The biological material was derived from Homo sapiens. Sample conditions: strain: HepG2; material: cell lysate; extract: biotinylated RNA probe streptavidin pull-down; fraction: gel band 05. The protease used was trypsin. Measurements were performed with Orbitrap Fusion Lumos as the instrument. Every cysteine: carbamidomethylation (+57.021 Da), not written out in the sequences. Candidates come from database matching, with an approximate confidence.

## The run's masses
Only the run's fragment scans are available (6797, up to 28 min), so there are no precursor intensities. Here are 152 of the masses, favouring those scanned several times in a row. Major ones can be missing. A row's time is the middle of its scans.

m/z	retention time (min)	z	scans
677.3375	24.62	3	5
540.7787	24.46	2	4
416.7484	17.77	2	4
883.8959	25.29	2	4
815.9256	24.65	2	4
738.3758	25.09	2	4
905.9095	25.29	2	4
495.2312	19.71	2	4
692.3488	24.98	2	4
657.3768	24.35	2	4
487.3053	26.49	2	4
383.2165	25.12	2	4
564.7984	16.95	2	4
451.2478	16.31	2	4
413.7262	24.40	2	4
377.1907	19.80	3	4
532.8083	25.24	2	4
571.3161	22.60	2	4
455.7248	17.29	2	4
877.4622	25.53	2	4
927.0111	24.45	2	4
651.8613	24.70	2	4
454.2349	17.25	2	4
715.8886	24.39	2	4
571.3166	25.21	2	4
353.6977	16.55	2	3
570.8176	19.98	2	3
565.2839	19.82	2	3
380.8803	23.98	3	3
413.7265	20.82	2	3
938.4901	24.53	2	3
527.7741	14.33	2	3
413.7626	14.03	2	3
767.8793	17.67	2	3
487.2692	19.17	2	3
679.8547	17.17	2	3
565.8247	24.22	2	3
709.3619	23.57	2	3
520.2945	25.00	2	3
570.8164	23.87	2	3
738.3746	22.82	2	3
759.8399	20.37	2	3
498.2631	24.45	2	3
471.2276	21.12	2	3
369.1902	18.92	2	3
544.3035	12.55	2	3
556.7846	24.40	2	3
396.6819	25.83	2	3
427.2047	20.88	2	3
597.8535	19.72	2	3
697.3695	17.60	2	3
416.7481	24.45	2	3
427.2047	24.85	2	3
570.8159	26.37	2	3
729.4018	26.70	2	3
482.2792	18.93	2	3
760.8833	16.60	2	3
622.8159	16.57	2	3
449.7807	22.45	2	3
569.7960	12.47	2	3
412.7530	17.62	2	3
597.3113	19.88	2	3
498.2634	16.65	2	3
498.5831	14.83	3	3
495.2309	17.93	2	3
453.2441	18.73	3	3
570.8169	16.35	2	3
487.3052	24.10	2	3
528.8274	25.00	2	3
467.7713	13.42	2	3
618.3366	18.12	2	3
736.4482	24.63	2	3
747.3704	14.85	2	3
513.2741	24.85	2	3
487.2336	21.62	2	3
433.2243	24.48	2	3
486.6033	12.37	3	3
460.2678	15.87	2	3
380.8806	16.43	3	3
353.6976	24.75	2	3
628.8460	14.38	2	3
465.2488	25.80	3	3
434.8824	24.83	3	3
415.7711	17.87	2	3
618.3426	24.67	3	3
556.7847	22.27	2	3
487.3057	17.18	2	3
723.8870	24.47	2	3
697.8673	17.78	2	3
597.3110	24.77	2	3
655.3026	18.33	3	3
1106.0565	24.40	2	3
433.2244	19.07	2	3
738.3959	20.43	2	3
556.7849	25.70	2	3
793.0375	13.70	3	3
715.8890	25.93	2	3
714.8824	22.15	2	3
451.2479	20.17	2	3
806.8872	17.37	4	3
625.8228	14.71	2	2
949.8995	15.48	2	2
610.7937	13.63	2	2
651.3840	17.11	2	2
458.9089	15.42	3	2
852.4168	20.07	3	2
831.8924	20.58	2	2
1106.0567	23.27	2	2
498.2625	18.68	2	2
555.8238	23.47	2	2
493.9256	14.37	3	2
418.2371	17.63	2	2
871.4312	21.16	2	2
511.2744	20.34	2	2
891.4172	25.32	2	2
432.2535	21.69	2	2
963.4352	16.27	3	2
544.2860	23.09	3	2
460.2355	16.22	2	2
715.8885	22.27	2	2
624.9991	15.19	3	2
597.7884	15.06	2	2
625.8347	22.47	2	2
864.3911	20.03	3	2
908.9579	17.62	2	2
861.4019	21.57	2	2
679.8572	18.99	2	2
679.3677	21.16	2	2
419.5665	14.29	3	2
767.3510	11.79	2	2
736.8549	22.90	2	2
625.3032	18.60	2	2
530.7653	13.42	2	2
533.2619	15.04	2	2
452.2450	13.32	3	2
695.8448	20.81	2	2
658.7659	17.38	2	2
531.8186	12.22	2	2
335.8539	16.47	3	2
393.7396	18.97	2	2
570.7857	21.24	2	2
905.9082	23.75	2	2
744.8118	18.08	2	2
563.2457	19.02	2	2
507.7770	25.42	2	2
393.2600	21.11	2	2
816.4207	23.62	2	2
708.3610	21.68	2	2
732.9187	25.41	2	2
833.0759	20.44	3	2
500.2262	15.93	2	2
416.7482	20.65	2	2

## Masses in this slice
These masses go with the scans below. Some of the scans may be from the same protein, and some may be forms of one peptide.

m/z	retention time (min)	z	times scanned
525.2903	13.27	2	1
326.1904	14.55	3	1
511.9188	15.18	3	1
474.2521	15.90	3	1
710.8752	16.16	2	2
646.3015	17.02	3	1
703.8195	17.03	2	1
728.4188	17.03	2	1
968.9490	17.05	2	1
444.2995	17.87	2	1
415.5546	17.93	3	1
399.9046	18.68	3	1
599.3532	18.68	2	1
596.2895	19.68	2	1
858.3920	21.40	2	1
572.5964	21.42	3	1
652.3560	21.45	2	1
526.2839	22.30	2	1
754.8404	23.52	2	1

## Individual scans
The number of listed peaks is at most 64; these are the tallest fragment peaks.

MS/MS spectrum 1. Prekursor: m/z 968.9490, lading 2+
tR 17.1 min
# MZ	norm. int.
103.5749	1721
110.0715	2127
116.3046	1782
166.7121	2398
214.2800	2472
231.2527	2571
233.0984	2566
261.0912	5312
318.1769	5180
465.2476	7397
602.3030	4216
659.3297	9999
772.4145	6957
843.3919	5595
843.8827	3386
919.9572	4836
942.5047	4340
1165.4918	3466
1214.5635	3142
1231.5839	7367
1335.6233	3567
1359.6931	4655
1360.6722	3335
Best candidate: MESTEKCEAVIGHFNGK
ID confidence: 99%
Next best: -
Protein: RNA-binding motif, single-stranded-interacting protein 1 (RBMS1, P29558)
Annotated peaks: 110.0715 [H immonium]; 233.0984 [a2]; 261.0912 [b2]; 318.1769 [y3]; 465.2476 [y4]; 602.3030 [y5]; 659.3297 [y6]; 772.4145 [y7]; 942.5047 [y9]; 1165.4918 [b10]; 1214.5635 [y11-NH3]; 1231.5839 [y11]; 1359.6931 [y12]

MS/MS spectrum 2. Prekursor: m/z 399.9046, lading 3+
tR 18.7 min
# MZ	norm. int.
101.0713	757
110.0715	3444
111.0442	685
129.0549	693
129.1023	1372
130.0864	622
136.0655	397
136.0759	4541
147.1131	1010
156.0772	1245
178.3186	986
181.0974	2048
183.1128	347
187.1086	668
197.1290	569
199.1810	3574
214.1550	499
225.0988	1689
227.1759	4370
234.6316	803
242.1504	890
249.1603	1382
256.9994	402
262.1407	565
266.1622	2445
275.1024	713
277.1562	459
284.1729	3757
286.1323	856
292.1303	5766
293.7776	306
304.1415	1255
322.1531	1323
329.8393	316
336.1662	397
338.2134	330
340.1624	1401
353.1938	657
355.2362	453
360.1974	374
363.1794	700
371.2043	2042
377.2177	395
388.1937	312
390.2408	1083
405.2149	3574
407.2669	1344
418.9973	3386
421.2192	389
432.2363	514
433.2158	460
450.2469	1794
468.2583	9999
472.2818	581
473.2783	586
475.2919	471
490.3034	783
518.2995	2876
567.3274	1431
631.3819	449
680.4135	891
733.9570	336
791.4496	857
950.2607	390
Best candidate: ILYQIVPSHK
ID confidence: 99%
Next best: -
Protein: TATA box-binding protein-associated factor RNA polymerase I subunit A (TAF1A, Q15573)
Annotated peaks: 101.0713 [Q immonium]; 110.0715 [H immonium]; 129.1023 [y1-H2O]; 130.0864 [y1-NH3]; 136.0759 [Y immonium]; 147.1131 [y1]; 197.1290 [int VP]; 199.1810 [a2]; 214.1550 [int QI-CO]; 225.0988 [int SH]; 227.1759 [b2]; 234.6316 [y4^2]; 242.1504 [int QI]; 249.1603 [int LY-CO]; 266.1622 [y2-H2O]; 277.1562 [int LY]; 284.1729 [y2]; 292.1303 [int YQ]; 304.1415 [int PSH-H2O]; 322.1531 [int PSH]; 353.1938 [y3-H2O]; 371.2043 [y3]; 390.2408 [b3]; 405.2149 [int LYQ]; 421.2192 [int VPSH]; 450.2469 [y4-H2O]; 468.2583 [y4]; 490.3034 [a4]; 518.2995 [b4]; 567.3274 [y5]; 631.3819 [b5]; 680.4135 [y6]; 791.4496 [y7-NH3]

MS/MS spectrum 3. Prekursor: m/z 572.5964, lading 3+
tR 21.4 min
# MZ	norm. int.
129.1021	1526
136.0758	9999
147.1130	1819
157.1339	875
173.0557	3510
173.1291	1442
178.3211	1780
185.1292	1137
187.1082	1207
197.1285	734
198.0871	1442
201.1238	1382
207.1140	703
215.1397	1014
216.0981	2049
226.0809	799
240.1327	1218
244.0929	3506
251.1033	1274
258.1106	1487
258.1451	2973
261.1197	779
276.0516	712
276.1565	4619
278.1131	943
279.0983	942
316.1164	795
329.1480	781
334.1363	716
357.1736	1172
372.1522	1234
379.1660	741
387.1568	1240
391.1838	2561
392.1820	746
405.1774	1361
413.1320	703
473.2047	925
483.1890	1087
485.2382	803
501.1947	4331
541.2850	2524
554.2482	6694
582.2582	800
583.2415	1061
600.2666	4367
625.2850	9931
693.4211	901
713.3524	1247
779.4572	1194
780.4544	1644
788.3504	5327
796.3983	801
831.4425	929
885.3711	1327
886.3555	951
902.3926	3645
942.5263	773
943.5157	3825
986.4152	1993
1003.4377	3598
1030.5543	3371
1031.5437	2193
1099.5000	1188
Best candidate: DGAQEVLTNYAYDEK
ID confidence: 99%
Next best: -
Protein: TATA box-binding protein-associated factor RNA polymerase I subunit A (TAF1A, Q15573)
Annotated peaks: 129.1021 [y1-H2O]; 136.0758 [Y immonium]; 147.1130 [y1]; 173.0557 [b2]; 197.1285 [int LT-H2O]; 215.1397 [int LT]; 216.0981 [a3]; 226.0809 [b3-H2O]; 244.0929 [b3]; 251.1033 [int YD-CO]; 258.1106 [int QE]; 258.1451 [y2-H2O]; 276.1565 [y2]; 278.1131 [int NY]; 279.0983 [int YD]; 329.1480 [int AQE]; 372.1522 [b4]; 391.1838 [y3]; 483.1890 [b5-H2O]; 501.1947 [b5]; 554.2482 [y4]; 582.2582 [b6-H2O]; 583.2415 [b6-NH3]; 600.2666 [b6]; 625.2850 [y5]; 713.3524 [b7]; 788.3504 [y6]; 885.3711 [y7-NH3]; 902.3926 [y7]; 986.4152 [y8-NH3]; 1003.4377 [y8]; 1099.5000 [y9-NH3]

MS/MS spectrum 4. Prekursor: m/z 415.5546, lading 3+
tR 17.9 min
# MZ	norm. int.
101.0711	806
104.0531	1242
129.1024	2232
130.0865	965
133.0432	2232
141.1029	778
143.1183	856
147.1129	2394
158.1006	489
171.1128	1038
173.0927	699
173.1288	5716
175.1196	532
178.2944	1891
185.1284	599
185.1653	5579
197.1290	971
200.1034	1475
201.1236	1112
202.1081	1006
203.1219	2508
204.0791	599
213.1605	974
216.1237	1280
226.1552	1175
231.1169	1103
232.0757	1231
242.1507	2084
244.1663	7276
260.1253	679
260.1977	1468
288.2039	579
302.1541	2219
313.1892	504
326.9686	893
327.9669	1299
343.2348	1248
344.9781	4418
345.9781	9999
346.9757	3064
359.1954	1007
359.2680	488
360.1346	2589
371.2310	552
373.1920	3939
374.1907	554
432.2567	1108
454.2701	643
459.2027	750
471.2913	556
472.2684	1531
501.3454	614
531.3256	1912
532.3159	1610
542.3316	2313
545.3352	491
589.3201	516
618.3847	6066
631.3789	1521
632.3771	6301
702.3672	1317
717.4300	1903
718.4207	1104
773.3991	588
Best candidate: MVAAVACAQVPK
ID confidence: 99%
Next best: -
Protein: Methylcrotonoyl-CoA carboxylase beta chain, mitochondrial (MCCC2, Q9HCC0)
Annotated peaks: 101.0711 [Q immonium]; 104.0531 [M immonium]; 129.1024 [y1-H2O]; 130.0865 [y1-NH3]; 133.0432 [C(cam) immonium]; 147.1129 [y1]; 203.1219 [a2]; 226.1552 [y2-H2O]; 231.1169 [b2]; 242.1507 [int VAA]; 244.1663 [y2]; 302.1541 [b3]; 313.1892 [int AAVA]; 343.2348 [y3]; 360.1346 [int CAQ]; 373.1920 [b4]; 454.2701 [y4-NH3]; 459.2027 [int CAQV]; 471.2913 [y4]; 542.3316 [y5]; 702.3672 [y6]; 773.3991 [y7]

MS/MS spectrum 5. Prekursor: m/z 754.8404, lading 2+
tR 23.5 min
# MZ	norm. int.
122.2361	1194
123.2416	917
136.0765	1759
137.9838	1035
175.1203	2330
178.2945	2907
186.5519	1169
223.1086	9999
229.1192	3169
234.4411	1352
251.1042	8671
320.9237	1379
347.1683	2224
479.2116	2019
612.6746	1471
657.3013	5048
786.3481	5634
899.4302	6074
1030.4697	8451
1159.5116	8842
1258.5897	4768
Best candidate: SYVEMLEFYGDR
ID confidence: 99%
Next best: -
Protein: TATA box-binding protein-associated factor RNA polymerase I subunit A (TAF1A, Q15573)
Annotated peaks: 136.0765 [Y immonium]; 175.1203 [y1]; 223.1086 [a2]; 229.1192 [int VE]; 251.1042 [b2]; 347.1683 [y3]; 479.2116 [b4]; 657.3013 [y5]; 786.3481 [y6]; 899.4302 [y7]; 1030.4697 [y8]; 1159.5116 [y9]; 1258.5897 [y10]

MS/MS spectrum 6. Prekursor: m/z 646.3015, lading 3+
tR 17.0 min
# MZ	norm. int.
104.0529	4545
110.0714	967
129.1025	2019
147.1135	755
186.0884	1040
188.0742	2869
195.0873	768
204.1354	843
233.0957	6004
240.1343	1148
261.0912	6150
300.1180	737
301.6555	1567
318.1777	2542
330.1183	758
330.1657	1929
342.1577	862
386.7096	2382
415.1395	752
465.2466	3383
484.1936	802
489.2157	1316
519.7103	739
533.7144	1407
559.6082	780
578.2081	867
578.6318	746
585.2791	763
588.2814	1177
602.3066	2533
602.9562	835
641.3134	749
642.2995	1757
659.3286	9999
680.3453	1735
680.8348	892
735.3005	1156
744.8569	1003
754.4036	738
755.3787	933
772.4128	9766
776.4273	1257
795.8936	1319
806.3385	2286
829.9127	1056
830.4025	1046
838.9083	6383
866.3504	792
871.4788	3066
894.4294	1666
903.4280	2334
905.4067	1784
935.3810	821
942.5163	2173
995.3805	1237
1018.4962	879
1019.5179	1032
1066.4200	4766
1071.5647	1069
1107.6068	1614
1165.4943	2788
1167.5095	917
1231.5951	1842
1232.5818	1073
The same neutral mass as scan 1, at another charge and at about the same time. The peaks in common include scan 1's b10, y3, y4, y5, y6, y7, y9 and y11.
Best candidate: MESTEKCEAVIGHFNGK
ID confidence: 99%
Next best: -
Protein: RNA-binding motif, single-stranded-interacting protein 1 (RBMS1, P29558)
Annotated peaks: 104.0529 [M immonium]; 110.0714 [H immonium]; 129.1025 [y1-H2O]; 147.1135 [y1]; 195.0873 [int GH]; 204.1354 [y2]; 233.0957 [a2]; 261.0912 [b2]; 301.6555 [y5^2]; 318.1777 [y3]; 330.1657 [y6^2]; 342.1577 [int GHF]; 386.7096 [y7^2]; 465.2466 [y4]; 489.2157 [int KCEA]; 533.7144 [b9^2]; 559.6082 [y15^3]; 578.2081 [b5]; 585.2791 [y5-NH3]; 602.3066 [y5]; 642.2995 [y6-NH3]; 659.3286 [y6]; 680.3453 [y12^2]; 755.3787 [y7-NH3]; 772.4128 [y7]; 829.9127 [y15-H2O^2]; 830.4025 [y15-NH3^2]; 838.9083 [y15^2]; 866.3504 [b7]; 871.4788 [y8]; 894.4294 [y16-H2O^2]; 903.4280 [y16^2]; 942.5163 [y9]; 995.3805 [b8]; 1066.4200 [b9]; 1071.5647 [y10]; 1165.4943 [b10]; 1231.5951 [y11]

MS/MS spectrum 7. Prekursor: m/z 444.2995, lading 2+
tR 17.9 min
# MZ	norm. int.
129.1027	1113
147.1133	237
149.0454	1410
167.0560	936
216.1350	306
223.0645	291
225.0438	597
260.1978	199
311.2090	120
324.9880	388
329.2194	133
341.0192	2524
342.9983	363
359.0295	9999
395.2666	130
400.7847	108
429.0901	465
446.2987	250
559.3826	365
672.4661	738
Best candidate: SKLISVLK
ID confidence: 90%
Next best: -
Protein: TATA box-binding protein-associated factor RNA polymerase I subunit A (TAF1A, Q15573)
Annotated peaks: 129.1027 [y1-H2O]; 147.1133 [y1]; 216.1350 [b2]; 260.1978 [y2]; 311.2090 [b3-H2O]; 329.2194 [b3]; 400.7847 [y7^2]; 446.2987 [y4]; 559.3826 [y5]; 672.4661 [y6]

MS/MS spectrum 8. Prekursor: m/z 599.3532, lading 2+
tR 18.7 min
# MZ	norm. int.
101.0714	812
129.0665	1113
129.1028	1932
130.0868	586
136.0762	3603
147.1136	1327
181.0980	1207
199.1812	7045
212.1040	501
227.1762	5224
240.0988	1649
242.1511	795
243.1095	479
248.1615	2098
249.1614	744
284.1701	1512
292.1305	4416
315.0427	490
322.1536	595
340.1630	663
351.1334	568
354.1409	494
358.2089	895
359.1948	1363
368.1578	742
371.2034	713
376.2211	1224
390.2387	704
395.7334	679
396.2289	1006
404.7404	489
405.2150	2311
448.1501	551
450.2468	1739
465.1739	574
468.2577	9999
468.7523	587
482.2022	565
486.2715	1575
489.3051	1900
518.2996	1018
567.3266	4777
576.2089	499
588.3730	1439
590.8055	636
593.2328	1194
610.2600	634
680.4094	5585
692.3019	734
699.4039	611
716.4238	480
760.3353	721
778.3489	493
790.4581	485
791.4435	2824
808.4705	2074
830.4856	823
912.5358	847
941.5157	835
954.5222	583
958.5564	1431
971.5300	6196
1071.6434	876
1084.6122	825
Same neutral mass as scan 2, in a different charge state and at about the same time. The peaks in common include scan 2's b3, b4, y1, y2, y3, y4, y5 and y6.
Best candidate: ILYQIVPSHK
ID confidence: 99%
Next best: -
Protein: TATA box-binding protein-associated factor RNA polymerase I subunit A (TAF1A, Q15573)
Annotated peaks: 101.0714 [Q immonium]; 129.1028 [y1-H2O]; 130.0868 [y1-NH3]; 136.0762 [Y immonium]; 147.1136 [y1]; 199.1812 [a2]; 227.1762 [b2]; 242.1511 [int QI]; 284.1701 [y2]; 292.1305 [int YQ]; 322.1536 [int PSH]; 371.2034 [y3]; 390.2387 [b3]; 395.7334 [y7-H2O^2]; 396.2289 [y7-NH3^2]; 404.7404 [y7^2]; 405.2150 [int LYQ]; 450.2468 [y4-H2O]; 468.2577 [y4]; 486.2715 [y8^2]; 518.2996 [b4]; 567.3266 [y5]; 680.4094 [y6]; 790.4581 [y7-H2O]; 791.4435 [y7-NH3]; 808.4705 [y7]; 954.5222 [y8-NH3]; 971.5300 [y8]; 1084.6122 [y9]

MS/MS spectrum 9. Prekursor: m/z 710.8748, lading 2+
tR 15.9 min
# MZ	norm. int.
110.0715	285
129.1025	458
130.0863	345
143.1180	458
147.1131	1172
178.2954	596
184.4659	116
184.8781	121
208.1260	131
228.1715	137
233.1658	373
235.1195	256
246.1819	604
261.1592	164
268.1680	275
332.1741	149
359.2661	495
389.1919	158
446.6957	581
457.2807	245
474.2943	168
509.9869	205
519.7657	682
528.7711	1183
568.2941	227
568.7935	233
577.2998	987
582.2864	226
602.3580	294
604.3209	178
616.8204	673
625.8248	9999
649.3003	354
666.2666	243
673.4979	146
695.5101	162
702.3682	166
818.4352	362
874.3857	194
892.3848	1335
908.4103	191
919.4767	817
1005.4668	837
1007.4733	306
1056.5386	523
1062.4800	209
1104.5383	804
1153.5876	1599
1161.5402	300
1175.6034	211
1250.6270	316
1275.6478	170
Best candidate: GLPPHTTDQDLVK
ID confidence: 99%
Next best: -
Protein: RNA-binding motif, single-stranded-interacting protein 1 (RBMS1, P29558)
Annotated peaks: 110.0715 [H immonium]; 129.1025 [y1-H2O]; 130.0863 [y1-NH3]; 143.1180 [a2]; 147.1131 [y1]; 228.1715 [y2-H2O]; 235.1195 [int PH]; 246.1819 [y2]; 268.1680 [b3]; 332.1741 [int PPH]; 359.2661 [y3]; 474.2943 [y4]; 519.7657 [y9-H2O^2]; 528.7711 [y9^2]; 568.2941 [y10-H2O^2]; 568.7935 [y10-NH3^2]; 577.2998 [y10^2]; 602.3580 [y5]; 616.8204 [y11-H2O^2]; 625.8248 [y11^2]; 649.3003 [int PPHTTD]; 702.3682 [prec-NH3^2]; 818.4352 [y7]; 919.4767 [y8]; 1056.5386 [y9]; 1062.4800 [b10]; 1153.5876 [y10]; 1250.6270 [y11]

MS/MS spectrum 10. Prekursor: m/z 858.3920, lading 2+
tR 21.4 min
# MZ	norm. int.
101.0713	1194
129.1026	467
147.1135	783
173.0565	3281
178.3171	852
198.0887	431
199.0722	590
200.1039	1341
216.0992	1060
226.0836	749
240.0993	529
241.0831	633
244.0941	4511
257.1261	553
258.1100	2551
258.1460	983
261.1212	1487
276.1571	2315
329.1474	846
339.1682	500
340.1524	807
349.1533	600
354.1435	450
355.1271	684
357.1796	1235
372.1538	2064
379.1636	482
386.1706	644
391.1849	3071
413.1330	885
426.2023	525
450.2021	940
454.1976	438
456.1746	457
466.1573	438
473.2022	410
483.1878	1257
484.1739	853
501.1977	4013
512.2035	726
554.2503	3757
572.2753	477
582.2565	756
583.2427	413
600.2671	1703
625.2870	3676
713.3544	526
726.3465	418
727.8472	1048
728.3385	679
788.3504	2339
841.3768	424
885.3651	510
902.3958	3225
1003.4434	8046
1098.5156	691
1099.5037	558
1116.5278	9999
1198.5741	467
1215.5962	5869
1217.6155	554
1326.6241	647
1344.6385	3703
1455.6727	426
The same neutral mass as scan 3, in a different charge state and at about the same time. Shared peaks include that scan's y1, y2, y3, y4, y5, y6, y7 and y8.
Best candidate: DGAQEVLTNYAYDEK
ID confidence: 99%
Next best: -
Protein: TATA box-binding protein-associated factor RNA polymerase I subunit A (TAF1A, Q15573)
Annotated peaks: 101.0713 [Q immonium]; 129.1026 [y1-H2O]; 147.1135 [y1]; 173.0565 [b2]; 200.1039 [int AQ]; 216.0992 [a3]; 226.0836 [b3-H2O]; 240.0993 [int QE-H2O]; 244.0941 [b3]; 257.1261 [int GAQ]; 258.1100 [int QE]; 258.1460 [y2-H2O]; 276.1571 [y2]; 329.1474 [int AQE]; 339.1682 [int QEV-H2O]; 349.1533 [int NYA]; 354.1435 [b4-H2O]; 355.1271 [b4-NH3]; 357.1796 [int QEV]; 372.1538 [b4]; 379.1636 [int TNY]; 386.1706 [int GAQE]; 391.1849 [y3]; 450.2021 [int TNYA]; 473.2022 [a5]; 483.1878 [b5-H2O]; 484.1739 [b5-NH3]; 501.1977 [b5]; 554.2503 [y4]; 572.2753 [a6]; 582.2565 [b6-H2O]; 583.2427 [b6-NH3]; 600.2671 [b6]; 625.2870 [y5]; 713.3544 [b7]; 727.8472 [y12-H2O^2]; 728.3385 [y12-NH3^2]; 788.3504 [y6]; 885.3651 [y7-NH3]; 902.3958 [y7]; 1003.4434 [y8]; 1098.5156 [y9-H2O]; 1099.5037 [y9-NH3]; 1116.5278 [y9]; 1198.5741 [y10-NH3]; 1215.5962 [y10]; 1326.6241 [y11-H2O]; 1344.6385 [y11]; 1455.6727 [y12-NH3]

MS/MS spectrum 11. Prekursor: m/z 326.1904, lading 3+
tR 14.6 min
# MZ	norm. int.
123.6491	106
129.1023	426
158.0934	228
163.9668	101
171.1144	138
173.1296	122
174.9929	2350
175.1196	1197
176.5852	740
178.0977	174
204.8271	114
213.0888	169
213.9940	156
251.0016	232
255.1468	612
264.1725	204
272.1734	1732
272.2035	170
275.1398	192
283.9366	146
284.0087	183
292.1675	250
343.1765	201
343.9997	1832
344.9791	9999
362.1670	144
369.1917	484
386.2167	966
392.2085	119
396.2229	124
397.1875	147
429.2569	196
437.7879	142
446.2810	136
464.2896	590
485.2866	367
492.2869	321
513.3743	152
Best candidate: KYSIVNPR
ID confidence: 99%
Next best: -
Protein: TATA box-binding protein-associated factor RNA polymerase I subunit A (TAF1A, Q15573)
Annotated peaks: 158.0934 [y1-NH3]; 175.1196 [y1]; 255.1468 [y2-NH3]; 264.1725 [a2]; 272.1734 [y2]; 275.1398 [b2-NH3]; 292.1675 [b2]; 369.1917 [y3-NH3]; 386.2167 [y3]; 464.2896 [a4]; 485.2866 [y4]; 492.2869 [b4]

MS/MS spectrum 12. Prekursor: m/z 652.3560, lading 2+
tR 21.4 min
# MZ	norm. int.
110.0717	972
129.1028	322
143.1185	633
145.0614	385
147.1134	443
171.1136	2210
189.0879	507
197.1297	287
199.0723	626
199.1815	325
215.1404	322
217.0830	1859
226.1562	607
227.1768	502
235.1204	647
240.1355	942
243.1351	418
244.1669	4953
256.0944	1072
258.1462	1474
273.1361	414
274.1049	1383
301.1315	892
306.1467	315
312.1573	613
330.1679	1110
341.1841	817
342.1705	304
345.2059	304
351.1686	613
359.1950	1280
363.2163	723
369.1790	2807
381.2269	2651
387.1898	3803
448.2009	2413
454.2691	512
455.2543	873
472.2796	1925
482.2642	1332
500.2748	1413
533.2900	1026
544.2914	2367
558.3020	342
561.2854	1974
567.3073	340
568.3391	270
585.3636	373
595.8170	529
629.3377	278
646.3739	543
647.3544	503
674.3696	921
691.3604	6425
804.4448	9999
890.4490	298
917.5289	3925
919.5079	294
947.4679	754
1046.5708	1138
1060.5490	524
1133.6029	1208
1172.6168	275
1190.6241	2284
Best candidate: LGSEILFYHPK
ID confidence: 99%
Next best: -
Protein: TATA box-binding protein-associated factor RNA polymerase I subunit A (TAF1A, Q15573)
Annotated peaks: 110.0717 [H immonium]; 129.1028 [y1-H2O]; 143.1185 [a2]; 145.0614 [int GS]; 147.1134 [y1]; 171.1136 [b2]; 189.0879 [int SE-CO]; 199.0723 [int SE-H2O]; 199.1815 [int IL-CO]; 215.1404 [int EI-CO]; 217.0830 [int SE]; 226.1562 [y2-H2O]; 227.1768 [int IL]; 235.1204 [int HP]; 240.1355 [b3-H2O]; 243.1351 [int EI]; 244.1669 [y2]; 256.0944 [int GSE-H2O]; 258.1462 [b3]; 273.1361 [int YH-CO]; 274.1049 [int GSE]; 301.1315 [int YH]; 312.1573 [int SEI-H2O]; 330.1679 [int SEI]; 359.1950 [a4]; 363.2163 [y3-H2O]; 369.1790 [b4-H2O]; 381.2269 [y3]; 387.1898 [b4]; 448.2009 [int FYH]; 472.2796 [a5]; 482.2642 [b5-H2O]; 500.2748 [b5]; 544.2914 [y4]; 558.3020 [y9-H2O^2]; 561.2854 [int LFYH]; 567.3073 [y9^2]; 595.8170 [y10^2]; 691.3604 [y5]; 804.4448 [y6]; 917.5289 [y7]; 1046.5708 [y8]; 1060.5490 [b9]; 1133.6029 [y9]; 1172.6168 [y10-H2O]; 1190.6241 [y10]

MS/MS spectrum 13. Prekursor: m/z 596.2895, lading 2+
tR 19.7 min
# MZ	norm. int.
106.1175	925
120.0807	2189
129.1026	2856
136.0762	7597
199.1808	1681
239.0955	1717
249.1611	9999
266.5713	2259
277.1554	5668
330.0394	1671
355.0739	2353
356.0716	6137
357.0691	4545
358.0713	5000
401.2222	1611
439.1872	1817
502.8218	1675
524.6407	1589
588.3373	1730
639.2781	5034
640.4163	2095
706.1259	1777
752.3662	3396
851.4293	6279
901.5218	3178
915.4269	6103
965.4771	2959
Best candidate: YLYLSTM[Oxidation]ER
ID confidence: 90%
Next best: -
Protein: Cleavage and polyadenylation specificity factor subunit 1 (CPSF1, Q10570)
Annotated peaks: 136.0762 [Y immonium]; 249.1611 [a2]; 277.1554 [b2]; 639.2781 [y5]; 752.3662 [y6]; 851.4293 [y7-CH4SO]; 915.4269 [y7]

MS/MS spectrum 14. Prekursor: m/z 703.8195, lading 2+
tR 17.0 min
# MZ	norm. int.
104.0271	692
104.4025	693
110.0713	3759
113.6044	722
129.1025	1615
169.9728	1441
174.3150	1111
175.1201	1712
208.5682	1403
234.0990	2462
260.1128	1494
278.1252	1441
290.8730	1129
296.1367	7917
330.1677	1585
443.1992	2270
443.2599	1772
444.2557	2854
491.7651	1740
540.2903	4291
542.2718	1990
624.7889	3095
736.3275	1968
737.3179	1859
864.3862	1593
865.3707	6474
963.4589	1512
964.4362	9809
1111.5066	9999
Best candidate: GTHFVQ[Deamidated]LCCQR
ID confidence: 75%
Next best: GTHFVQLCCQ[Deamidated]R (confidence 20%)
Protein: Methylcrotonoyl-CoA carboxylase beta chain, mitochondrial (MCCC2, Q9HCC0)
Annotated peaks (best match): 110.0713 [H immonium]; 175.1201 [y1]; 278.1252 [b3-H2O]; 296.1367 [b3]; 443.1992 [b4]; 542.2718 [b5]; 624.7889 [y9^2]; 736.3275 [y5]; 865.3707 [y6]; 964.4362 [y7]; 1111.5066 [y8]

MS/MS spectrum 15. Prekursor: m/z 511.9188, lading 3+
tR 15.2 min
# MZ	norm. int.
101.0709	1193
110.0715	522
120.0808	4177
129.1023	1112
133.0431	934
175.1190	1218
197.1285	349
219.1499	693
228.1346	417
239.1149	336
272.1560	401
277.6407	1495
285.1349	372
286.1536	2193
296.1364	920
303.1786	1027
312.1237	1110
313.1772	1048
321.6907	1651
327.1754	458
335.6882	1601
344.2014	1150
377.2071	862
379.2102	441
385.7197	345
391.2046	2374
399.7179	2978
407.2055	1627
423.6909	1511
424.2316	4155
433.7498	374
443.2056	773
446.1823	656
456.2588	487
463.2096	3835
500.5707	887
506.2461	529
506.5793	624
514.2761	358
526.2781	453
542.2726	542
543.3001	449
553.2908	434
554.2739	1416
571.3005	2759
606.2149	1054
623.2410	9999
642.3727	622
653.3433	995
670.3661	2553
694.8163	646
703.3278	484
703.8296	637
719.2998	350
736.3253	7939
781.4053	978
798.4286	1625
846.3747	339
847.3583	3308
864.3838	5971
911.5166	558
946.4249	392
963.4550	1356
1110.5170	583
Best candidate: KGTHFVQLCCQR
ID confidence: 99%
Next best: -
Protein: Methylcrotonoyl-CoA carboxylase beta chain, mitochondrial (MCCC2, Q9HCC0)
Annotated peaks: 101.0709 [Q immonium]; 110.0715 [H immonium]; 120.0808 [F immonium]; 133.0431 [C(cam) immonium]; 175.1190 [y1]; 228.1346 [int VQ]; 239.1149 [int TH]; 277.6407 [b5-NH3^2]; 285.1349 [int HF]; 286.1536 [b5^2]; 296.1364 [int GTH]; 303.1786 [y2]; 312.1237 [y4^2]; 327.1754 [b6-NH3^2]; 335.6882 [b6^2]; 391.2046 [b7-NH3^2]; 399.7179 [b7^2]; 407.2055 [b4-NH3]; 424.2316 [b4]; 443.2056 [int GTHF]; 446.1823 [y3-NH3]; 456.2588 [b8^2]; 463.2096 [y3]; 506.2461 [prec-NH3^3]; 506.5793 [prec-NH3^3 13C]; 553.2908 [b5-H2O]; 554.2739 [b5-NH3]; 571.3005 [b5]; 606.2149 [y4-NH3]; 623.2410 [y4]; 642.3727 [a6]; 653.3433 [b6-NH3]; 670.3661 [b6]; 694.8163 [y11-NH3^2]; 703.3278 [y11^2]; 703.8296 [y11^2 13C]; 719.2998 [y5-NH3]; 736.3253 [y5]; 781.4053 [b7-NH3]; 798.4286 [b7]; 847.3583 [y6-NH3]; 864.3838 [y6]; 911.5166 [b8]; 946.4249 [y7-NH3]; 963.4550 [y7]; 1110.5170 [y8]

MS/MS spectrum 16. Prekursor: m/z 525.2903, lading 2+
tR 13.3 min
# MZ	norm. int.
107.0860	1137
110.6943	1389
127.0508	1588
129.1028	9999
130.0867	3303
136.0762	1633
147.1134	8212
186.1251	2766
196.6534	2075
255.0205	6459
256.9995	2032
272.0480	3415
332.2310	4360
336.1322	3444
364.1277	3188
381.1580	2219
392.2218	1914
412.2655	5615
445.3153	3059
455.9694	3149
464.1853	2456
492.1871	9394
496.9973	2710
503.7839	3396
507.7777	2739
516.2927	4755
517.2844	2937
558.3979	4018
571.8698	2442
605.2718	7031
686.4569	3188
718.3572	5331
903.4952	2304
Best candidate: [Gln->pyro-Glu]-QDHQILGKK
ID confidence: 99%
Next best: -
Protein: TATA box-binding protein-associated factor RNA polymerase I subunit A (TAF1A, Q15573)
Annotated peaks: 129.1028 [y1-H2O]; 130.0867 [y1-NH3]; 147.1134 [y1]; 186.1251 [int GK]; 332.2310 [y3]; 336.1322 [a3]; 364.1277 [b3]; 412.2655 [y7^2]; 445.3153 [y4]; 492.1871 [b4]; 516.2927 [prec-H2O^2]; 558.3979 [y5]; 605.2718 [b5]; 686.4569 [y6]; 718.3572 [b6]

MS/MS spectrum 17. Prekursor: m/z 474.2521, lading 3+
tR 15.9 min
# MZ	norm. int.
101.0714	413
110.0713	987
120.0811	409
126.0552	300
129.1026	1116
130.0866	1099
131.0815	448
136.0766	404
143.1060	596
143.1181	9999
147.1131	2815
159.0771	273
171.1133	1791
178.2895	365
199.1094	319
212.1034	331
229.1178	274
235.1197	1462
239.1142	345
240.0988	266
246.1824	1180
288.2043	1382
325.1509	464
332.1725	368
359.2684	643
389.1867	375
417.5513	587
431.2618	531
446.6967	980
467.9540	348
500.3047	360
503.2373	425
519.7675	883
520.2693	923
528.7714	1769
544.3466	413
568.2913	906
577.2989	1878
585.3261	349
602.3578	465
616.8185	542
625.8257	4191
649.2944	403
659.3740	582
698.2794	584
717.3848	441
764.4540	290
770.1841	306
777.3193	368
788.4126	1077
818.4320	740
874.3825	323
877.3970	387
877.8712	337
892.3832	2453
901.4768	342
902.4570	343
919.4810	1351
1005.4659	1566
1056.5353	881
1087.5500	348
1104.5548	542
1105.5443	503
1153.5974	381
The same neutral mass as scan 9, in a different charge state and at about the same time. The peaks in common include that scan's y5, y7, y8, y9, y9^2, y10, y10^2 and y11^2.
Best candidate: GLPPHTTDQDLVK
ID confidence: 99%
Next best: -
Protein: RNA-binding motif, single-stranded-interacting protein 1 (RBMS1, P29558)
Annotated peaks: 101.0714 [Q immonium]; 110.0713 [H immonium]; 129.1026 [y1-H2O]; 130.0866 [y1-NH3]; 143.1181 [a2]; 147.1131 [y1]; 171.1133 [b2]; 229.1178 [int DL]; 235.1197 [int PH]; 239.1142 [int HT]; 246.1824 [y2]; 332.1725 [int PPH]; 359.2684 [y3]; 417.5513 [y11^3]; 519.7675 [y9-H2O^2]; 520.2693 [y9-NH3^2]; 528.7714 [y9^2]; 568.2913 [y10-H2O^2]; 577.2989 [y10^2]; 585.3261 [y5-NH3]; 602.3578 [y5]; 616.8185 [y11-H2O^2]; 625.8257 [y11^2]; 649.2944 [int PPHTTD]; 717.3848 [y6]; 818.4320 [y7]; 901.4768 [y8-H2O]; 902.4570 [y8-NH3]; 919.4810 [y8]; 1056.5353 [y9]; 1153.5974 [y10]

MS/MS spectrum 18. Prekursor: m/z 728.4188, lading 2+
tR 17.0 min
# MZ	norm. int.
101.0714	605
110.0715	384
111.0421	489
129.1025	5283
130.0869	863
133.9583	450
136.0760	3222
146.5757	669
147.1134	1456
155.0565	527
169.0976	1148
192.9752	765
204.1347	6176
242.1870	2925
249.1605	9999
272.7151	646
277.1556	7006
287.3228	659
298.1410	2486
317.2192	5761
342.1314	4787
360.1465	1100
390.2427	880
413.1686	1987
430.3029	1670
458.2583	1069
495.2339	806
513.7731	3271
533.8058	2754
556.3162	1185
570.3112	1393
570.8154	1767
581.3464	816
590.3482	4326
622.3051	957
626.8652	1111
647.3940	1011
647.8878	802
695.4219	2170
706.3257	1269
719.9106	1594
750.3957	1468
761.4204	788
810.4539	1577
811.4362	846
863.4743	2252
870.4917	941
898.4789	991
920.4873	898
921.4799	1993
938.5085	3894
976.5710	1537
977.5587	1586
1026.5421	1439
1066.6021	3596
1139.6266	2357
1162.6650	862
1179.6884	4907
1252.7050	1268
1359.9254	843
Best candidate: YILKQDHQILGK
ID confidence: 99%
Next best: -
Protein: TATA box-binding protein-associated factor RNA polymerase I subunit A (TAF1A, Q15573)
Annotated peaks: 101.0714 [Q immonium]; 110.0715 [H immonium]; 129.1025 [y1-H2O]; 130.0869 [y1-NH3]; 136.0760 [Y immonium]; 147.1134 [y1]; 204.1347 [y2]; 242.1870 [int LK]; 249.1605 [a2]; 277.1556 [b2]; 317.2192 [y3]; 390.2427 [b3]; 430.3029 [y4]; 513.7731 [b8^2]; 533.8058 [y9^2]; 570.3112 [b9^2]; 570.8154 [b9^2 13C]; 581.3464 [y10-H2O^2]; 590.3482 [y10^2]; 626.8652 [b10^2]; 695.4219 [y6]; 719.9106 [prec-NH3^2]; 761.4204 [b6]; 810.4539 [y7]; 870.4917 [a7]; 898.4789 [b7]; 920.4873 [y8-H2O]; 921.4799 [y8-NH3]; 938.5085 [y8]; 1026.5421 [b8]; 1066.6021 [y9]; 1139.6266 [b9]; 1162.6650 [y10-NH3]; 1179.6884 [y10]; 1252.7050 [b10]

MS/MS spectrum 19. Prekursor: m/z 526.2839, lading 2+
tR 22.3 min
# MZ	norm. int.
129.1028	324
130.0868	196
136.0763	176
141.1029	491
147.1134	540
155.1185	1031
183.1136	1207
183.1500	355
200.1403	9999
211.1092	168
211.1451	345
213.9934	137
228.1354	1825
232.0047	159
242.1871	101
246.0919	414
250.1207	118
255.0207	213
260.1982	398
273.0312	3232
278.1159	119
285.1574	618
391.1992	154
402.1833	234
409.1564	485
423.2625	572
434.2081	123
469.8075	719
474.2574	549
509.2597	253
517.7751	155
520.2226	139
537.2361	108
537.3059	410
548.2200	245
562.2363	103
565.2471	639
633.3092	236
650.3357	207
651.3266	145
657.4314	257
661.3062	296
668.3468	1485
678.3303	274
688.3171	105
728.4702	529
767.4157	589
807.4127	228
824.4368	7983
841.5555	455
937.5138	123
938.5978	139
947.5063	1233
Best candidate: NIGVMNYLK
ID confidence: 99%
Next best: -
Protein: TATA box-binding protein-associated factor RNA polymerase I subunit A (TAF1A, Q15573)
Annotated peaks: 129.1028 [y1-H2O]; 130.0868 [y1-NH3]; 136.0763 [Y immonium]; 147.1134 [y1]; 200.1403 [a2]; 211.1092 [b2-NH3]; 228.1354 [b2]; 242.1871 [y2-H2O]; 246.0919 [int MN]; 250.1207 [int NY-CO]; 260.1982 [y2]; 278.1159 [int NY]; 285.1574 [b3]; 391.1992 [int NYL]; 402.1833 [int GVMN]; 409.1564 [int MNY]; 423.2625 [y3]; 517.7751 [prec-NH3^2]; 537.3059 [y4]; 651.3266 [y5-NH3]; 668.3468 [y5]; 767.4157 [y6]; 807.4127 [y7-NH3]; 824.4368 [y7]; 937.5138 [y8]

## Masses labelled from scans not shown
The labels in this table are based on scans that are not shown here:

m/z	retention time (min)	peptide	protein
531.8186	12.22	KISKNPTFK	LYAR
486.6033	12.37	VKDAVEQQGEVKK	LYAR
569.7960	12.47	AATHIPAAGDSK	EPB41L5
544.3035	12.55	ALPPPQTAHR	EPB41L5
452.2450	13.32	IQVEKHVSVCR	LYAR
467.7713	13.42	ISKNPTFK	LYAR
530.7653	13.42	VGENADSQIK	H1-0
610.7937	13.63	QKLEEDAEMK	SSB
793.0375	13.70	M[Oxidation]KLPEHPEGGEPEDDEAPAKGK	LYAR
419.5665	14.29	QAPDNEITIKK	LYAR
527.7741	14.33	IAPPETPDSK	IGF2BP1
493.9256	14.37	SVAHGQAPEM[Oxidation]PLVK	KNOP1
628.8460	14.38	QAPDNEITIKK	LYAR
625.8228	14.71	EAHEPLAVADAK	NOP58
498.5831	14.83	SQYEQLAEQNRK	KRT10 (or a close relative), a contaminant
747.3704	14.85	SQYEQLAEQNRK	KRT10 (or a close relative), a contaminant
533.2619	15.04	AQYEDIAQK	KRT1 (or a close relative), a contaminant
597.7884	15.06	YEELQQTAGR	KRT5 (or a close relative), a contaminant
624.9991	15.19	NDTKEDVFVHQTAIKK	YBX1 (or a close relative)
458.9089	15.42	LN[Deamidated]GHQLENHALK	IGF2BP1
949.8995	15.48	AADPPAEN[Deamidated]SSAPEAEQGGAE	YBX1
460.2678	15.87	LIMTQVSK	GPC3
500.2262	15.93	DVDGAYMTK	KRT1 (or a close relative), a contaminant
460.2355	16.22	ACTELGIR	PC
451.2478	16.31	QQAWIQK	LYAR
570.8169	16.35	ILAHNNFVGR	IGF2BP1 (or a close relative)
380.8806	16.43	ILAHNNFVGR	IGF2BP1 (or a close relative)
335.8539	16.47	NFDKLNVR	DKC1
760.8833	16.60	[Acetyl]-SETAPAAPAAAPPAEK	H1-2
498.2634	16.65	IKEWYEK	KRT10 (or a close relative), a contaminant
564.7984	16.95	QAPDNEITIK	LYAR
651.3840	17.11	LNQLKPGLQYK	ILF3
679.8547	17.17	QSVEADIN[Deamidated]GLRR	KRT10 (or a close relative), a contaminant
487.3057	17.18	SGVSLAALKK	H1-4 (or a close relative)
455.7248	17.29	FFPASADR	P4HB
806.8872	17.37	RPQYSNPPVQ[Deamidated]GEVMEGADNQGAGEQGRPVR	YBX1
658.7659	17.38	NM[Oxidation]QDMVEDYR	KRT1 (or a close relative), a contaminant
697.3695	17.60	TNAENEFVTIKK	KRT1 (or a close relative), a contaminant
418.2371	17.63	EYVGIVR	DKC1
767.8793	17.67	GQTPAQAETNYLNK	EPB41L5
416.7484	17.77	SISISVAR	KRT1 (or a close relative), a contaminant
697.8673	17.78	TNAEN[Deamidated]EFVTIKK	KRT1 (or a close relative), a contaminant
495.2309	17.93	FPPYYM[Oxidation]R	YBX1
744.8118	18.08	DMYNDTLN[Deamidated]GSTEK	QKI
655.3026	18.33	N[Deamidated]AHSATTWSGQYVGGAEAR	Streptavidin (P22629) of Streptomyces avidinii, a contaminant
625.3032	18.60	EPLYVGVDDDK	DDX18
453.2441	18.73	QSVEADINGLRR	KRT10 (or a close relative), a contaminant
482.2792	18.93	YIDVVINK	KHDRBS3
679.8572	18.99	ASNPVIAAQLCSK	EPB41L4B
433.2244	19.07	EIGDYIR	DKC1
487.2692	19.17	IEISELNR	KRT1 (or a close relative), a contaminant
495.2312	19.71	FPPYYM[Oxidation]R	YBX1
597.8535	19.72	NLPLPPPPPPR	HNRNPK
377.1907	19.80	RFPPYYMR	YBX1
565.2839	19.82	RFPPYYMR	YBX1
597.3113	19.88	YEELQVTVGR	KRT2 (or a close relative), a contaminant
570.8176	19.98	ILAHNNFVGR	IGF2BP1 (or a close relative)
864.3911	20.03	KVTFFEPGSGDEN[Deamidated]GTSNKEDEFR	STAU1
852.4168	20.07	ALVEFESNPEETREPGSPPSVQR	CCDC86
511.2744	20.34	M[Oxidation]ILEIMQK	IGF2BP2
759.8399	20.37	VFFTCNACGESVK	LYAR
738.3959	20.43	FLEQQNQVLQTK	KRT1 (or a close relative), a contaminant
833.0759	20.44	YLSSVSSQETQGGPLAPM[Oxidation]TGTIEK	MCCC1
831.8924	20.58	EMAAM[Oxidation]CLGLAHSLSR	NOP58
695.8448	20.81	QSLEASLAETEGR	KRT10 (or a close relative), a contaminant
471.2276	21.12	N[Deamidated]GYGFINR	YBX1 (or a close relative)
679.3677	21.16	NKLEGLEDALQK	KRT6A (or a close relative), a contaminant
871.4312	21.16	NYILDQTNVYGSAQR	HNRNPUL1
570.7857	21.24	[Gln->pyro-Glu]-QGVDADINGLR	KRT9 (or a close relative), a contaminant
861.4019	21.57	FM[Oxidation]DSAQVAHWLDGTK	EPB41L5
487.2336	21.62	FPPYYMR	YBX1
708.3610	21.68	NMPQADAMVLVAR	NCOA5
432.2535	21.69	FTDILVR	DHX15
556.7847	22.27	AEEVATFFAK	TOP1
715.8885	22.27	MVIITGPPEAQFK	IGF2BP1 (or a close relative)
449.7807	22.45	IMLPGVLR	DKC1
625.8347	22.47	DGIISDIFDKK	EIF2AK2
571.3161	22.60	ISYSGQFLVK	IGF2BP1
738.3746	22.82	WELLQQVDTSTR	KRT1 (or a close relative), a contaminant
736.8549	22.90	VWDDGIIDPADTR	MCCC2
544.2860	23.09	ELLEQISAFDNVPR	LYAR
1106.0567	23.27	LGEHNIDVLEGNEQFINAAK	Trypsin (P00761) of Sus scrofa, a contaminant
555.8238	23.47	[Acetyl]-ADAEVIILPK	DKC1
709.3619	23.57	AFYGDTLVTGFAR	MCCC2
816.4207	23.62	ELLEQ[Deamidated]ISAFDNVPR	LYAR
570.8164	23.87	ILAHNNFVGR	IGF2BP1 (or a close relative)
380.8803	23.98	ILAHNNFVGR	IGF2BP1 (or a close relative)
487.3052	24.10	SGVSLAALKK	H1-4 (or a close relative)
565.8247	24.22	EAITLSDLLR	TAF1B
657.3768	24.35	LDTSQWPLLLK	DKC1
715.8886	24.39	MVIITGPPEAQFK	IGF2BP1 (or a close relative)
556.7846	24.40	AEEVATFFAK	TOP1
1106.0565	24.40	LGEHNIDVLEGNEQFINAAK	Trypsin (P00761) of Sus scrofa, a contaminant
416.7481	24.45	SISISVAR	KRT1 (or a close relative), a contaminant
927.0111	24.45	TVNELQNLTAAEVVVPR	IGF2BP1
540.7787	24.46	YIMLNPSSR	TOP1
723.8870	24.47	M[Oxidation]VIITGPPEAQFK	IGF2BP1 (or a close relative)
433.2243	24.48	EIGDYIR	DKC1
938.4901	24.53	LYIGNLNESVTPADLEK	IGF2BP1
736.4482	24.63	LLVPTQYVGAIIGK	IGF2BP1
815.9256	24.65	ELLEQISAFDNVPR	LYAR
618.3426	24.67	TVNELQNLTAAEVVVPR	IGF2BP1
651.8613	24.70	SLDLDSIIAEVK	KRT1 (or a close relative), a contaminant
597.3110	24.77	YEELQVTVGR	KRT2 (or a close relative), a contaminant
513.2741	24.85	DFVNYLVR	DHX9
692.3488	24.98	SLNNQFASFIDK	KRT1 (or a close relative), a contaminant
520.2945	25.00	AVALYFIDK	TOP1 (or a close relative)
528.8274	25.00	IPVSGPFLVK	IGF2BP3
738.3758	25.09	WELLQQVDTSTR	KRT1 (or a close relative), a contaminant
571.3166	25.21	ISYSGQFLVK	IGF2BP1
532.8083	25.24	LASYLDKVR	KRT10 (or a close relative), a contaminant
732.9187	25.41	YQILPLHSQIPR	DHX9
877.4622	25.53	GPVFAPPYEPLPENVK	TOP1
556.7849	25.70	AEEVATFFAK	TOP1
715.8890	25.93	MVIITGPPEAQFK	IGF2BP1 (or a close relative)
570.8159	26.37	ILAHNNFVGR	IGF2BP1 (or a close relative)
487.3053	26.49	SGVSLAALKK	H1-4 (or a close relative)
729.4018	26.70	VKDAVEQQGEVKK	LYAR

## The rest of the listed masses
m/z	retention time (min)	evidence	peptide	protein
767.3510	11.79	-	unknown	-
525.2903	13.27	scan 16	[Gln->pyro-Glu]-QDHQILGKK	TAF1A
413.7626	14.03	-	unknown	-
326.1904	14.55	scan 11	KYSIVNPR	TAF1A
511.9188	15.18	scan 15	KGTHFVQLCCQR	MCCC2
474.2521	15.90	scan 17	GLPPHTTDQDLVK	RBMS1
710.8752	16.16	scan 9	GLPPHTTDQDLVK	RBMS1
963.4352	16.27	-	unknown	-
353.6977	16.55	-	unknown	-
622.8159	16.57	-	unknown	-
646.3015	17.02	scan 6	MESTEKCEAVIGHFNGK	RBMS1
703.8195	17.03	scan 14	GTHFVQ[Deamidated]LCCQR (site uncertain)	MCCC2
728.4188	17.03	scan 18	YILKQDHQILGK	TAF1A
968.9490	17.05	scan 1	MESTEKCEAVIGHFNGK	RBMS1
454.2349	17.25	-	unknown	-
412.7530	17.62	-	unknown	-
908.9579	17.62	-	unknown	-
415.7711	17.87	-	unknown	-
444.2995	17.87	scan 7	SKLISVLK	TAF1A
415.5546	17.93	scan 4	MVAAVACAQVPK	MCCC2
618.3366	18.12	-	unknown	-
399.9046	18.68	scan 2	ILYQIVPSHK	TAF1A
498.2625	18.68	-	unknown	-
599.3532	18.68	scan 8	ILYQIVPSHK	TAF1A
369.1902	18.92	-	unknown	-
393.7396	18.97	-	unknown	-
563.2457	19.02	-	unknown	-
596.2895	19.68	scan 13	YLYLSTM[Oxidation]ER	CPSF1
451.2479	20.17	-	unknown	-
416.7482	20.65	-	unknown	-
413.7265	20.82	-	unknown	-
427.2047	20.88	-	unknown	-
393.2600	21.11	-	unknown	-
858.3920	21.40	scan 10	DGAQEVLTNYAYDEK	TAF1A
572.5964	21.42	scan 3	DGAQEVLTNYAYDEK	TAF1A
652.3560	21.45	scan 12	LGSEILFYHPK	TAF1A
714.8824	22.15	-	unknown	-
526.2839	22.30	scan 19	NIGVMNYLK	TAF1A
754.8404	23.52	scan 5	SYVEMLEFYGDR	TAF1A
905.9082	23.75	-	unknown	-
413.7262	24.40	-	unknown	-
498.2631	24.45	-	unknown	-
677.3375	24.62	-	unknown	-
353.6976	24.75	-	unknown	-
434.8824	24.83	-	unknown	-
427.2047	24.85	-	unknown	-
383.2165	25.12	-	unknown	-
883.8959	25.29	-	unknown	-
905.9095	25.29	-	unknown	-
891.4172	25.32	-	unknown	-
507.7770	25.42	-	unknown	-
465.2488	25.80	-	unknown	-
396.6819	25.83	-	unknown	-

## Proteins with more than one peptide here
- Scans 1, 6, 9 and 17: 2 peptides of RNA-binding motif, single-stranded-interacting protein 1 (RBMS1, P29558). These scans cover residues 68-80 and 188-204 of its 406 residues.
- Scans 2, 3, 5, 7, 8, 10, 11, 12, 16, 18 and 19: 9 peptides of TATA box-binding protein-associated factor RNA polymerase I subunit A (TAF1A, Q15573). These scans cover residues 102-112, 127-135, 242-268, 291-308, 420-432 and 442-449 of its 450 residues.
- Scans 4, 14 and 15: 3 peptides of Methylcrotonoyl-CoA carboxylase beta chain, mitochondrial (MCCC2, Q9HCC0). These scans cover residues 383-394 and 425-436 of its 563 residues.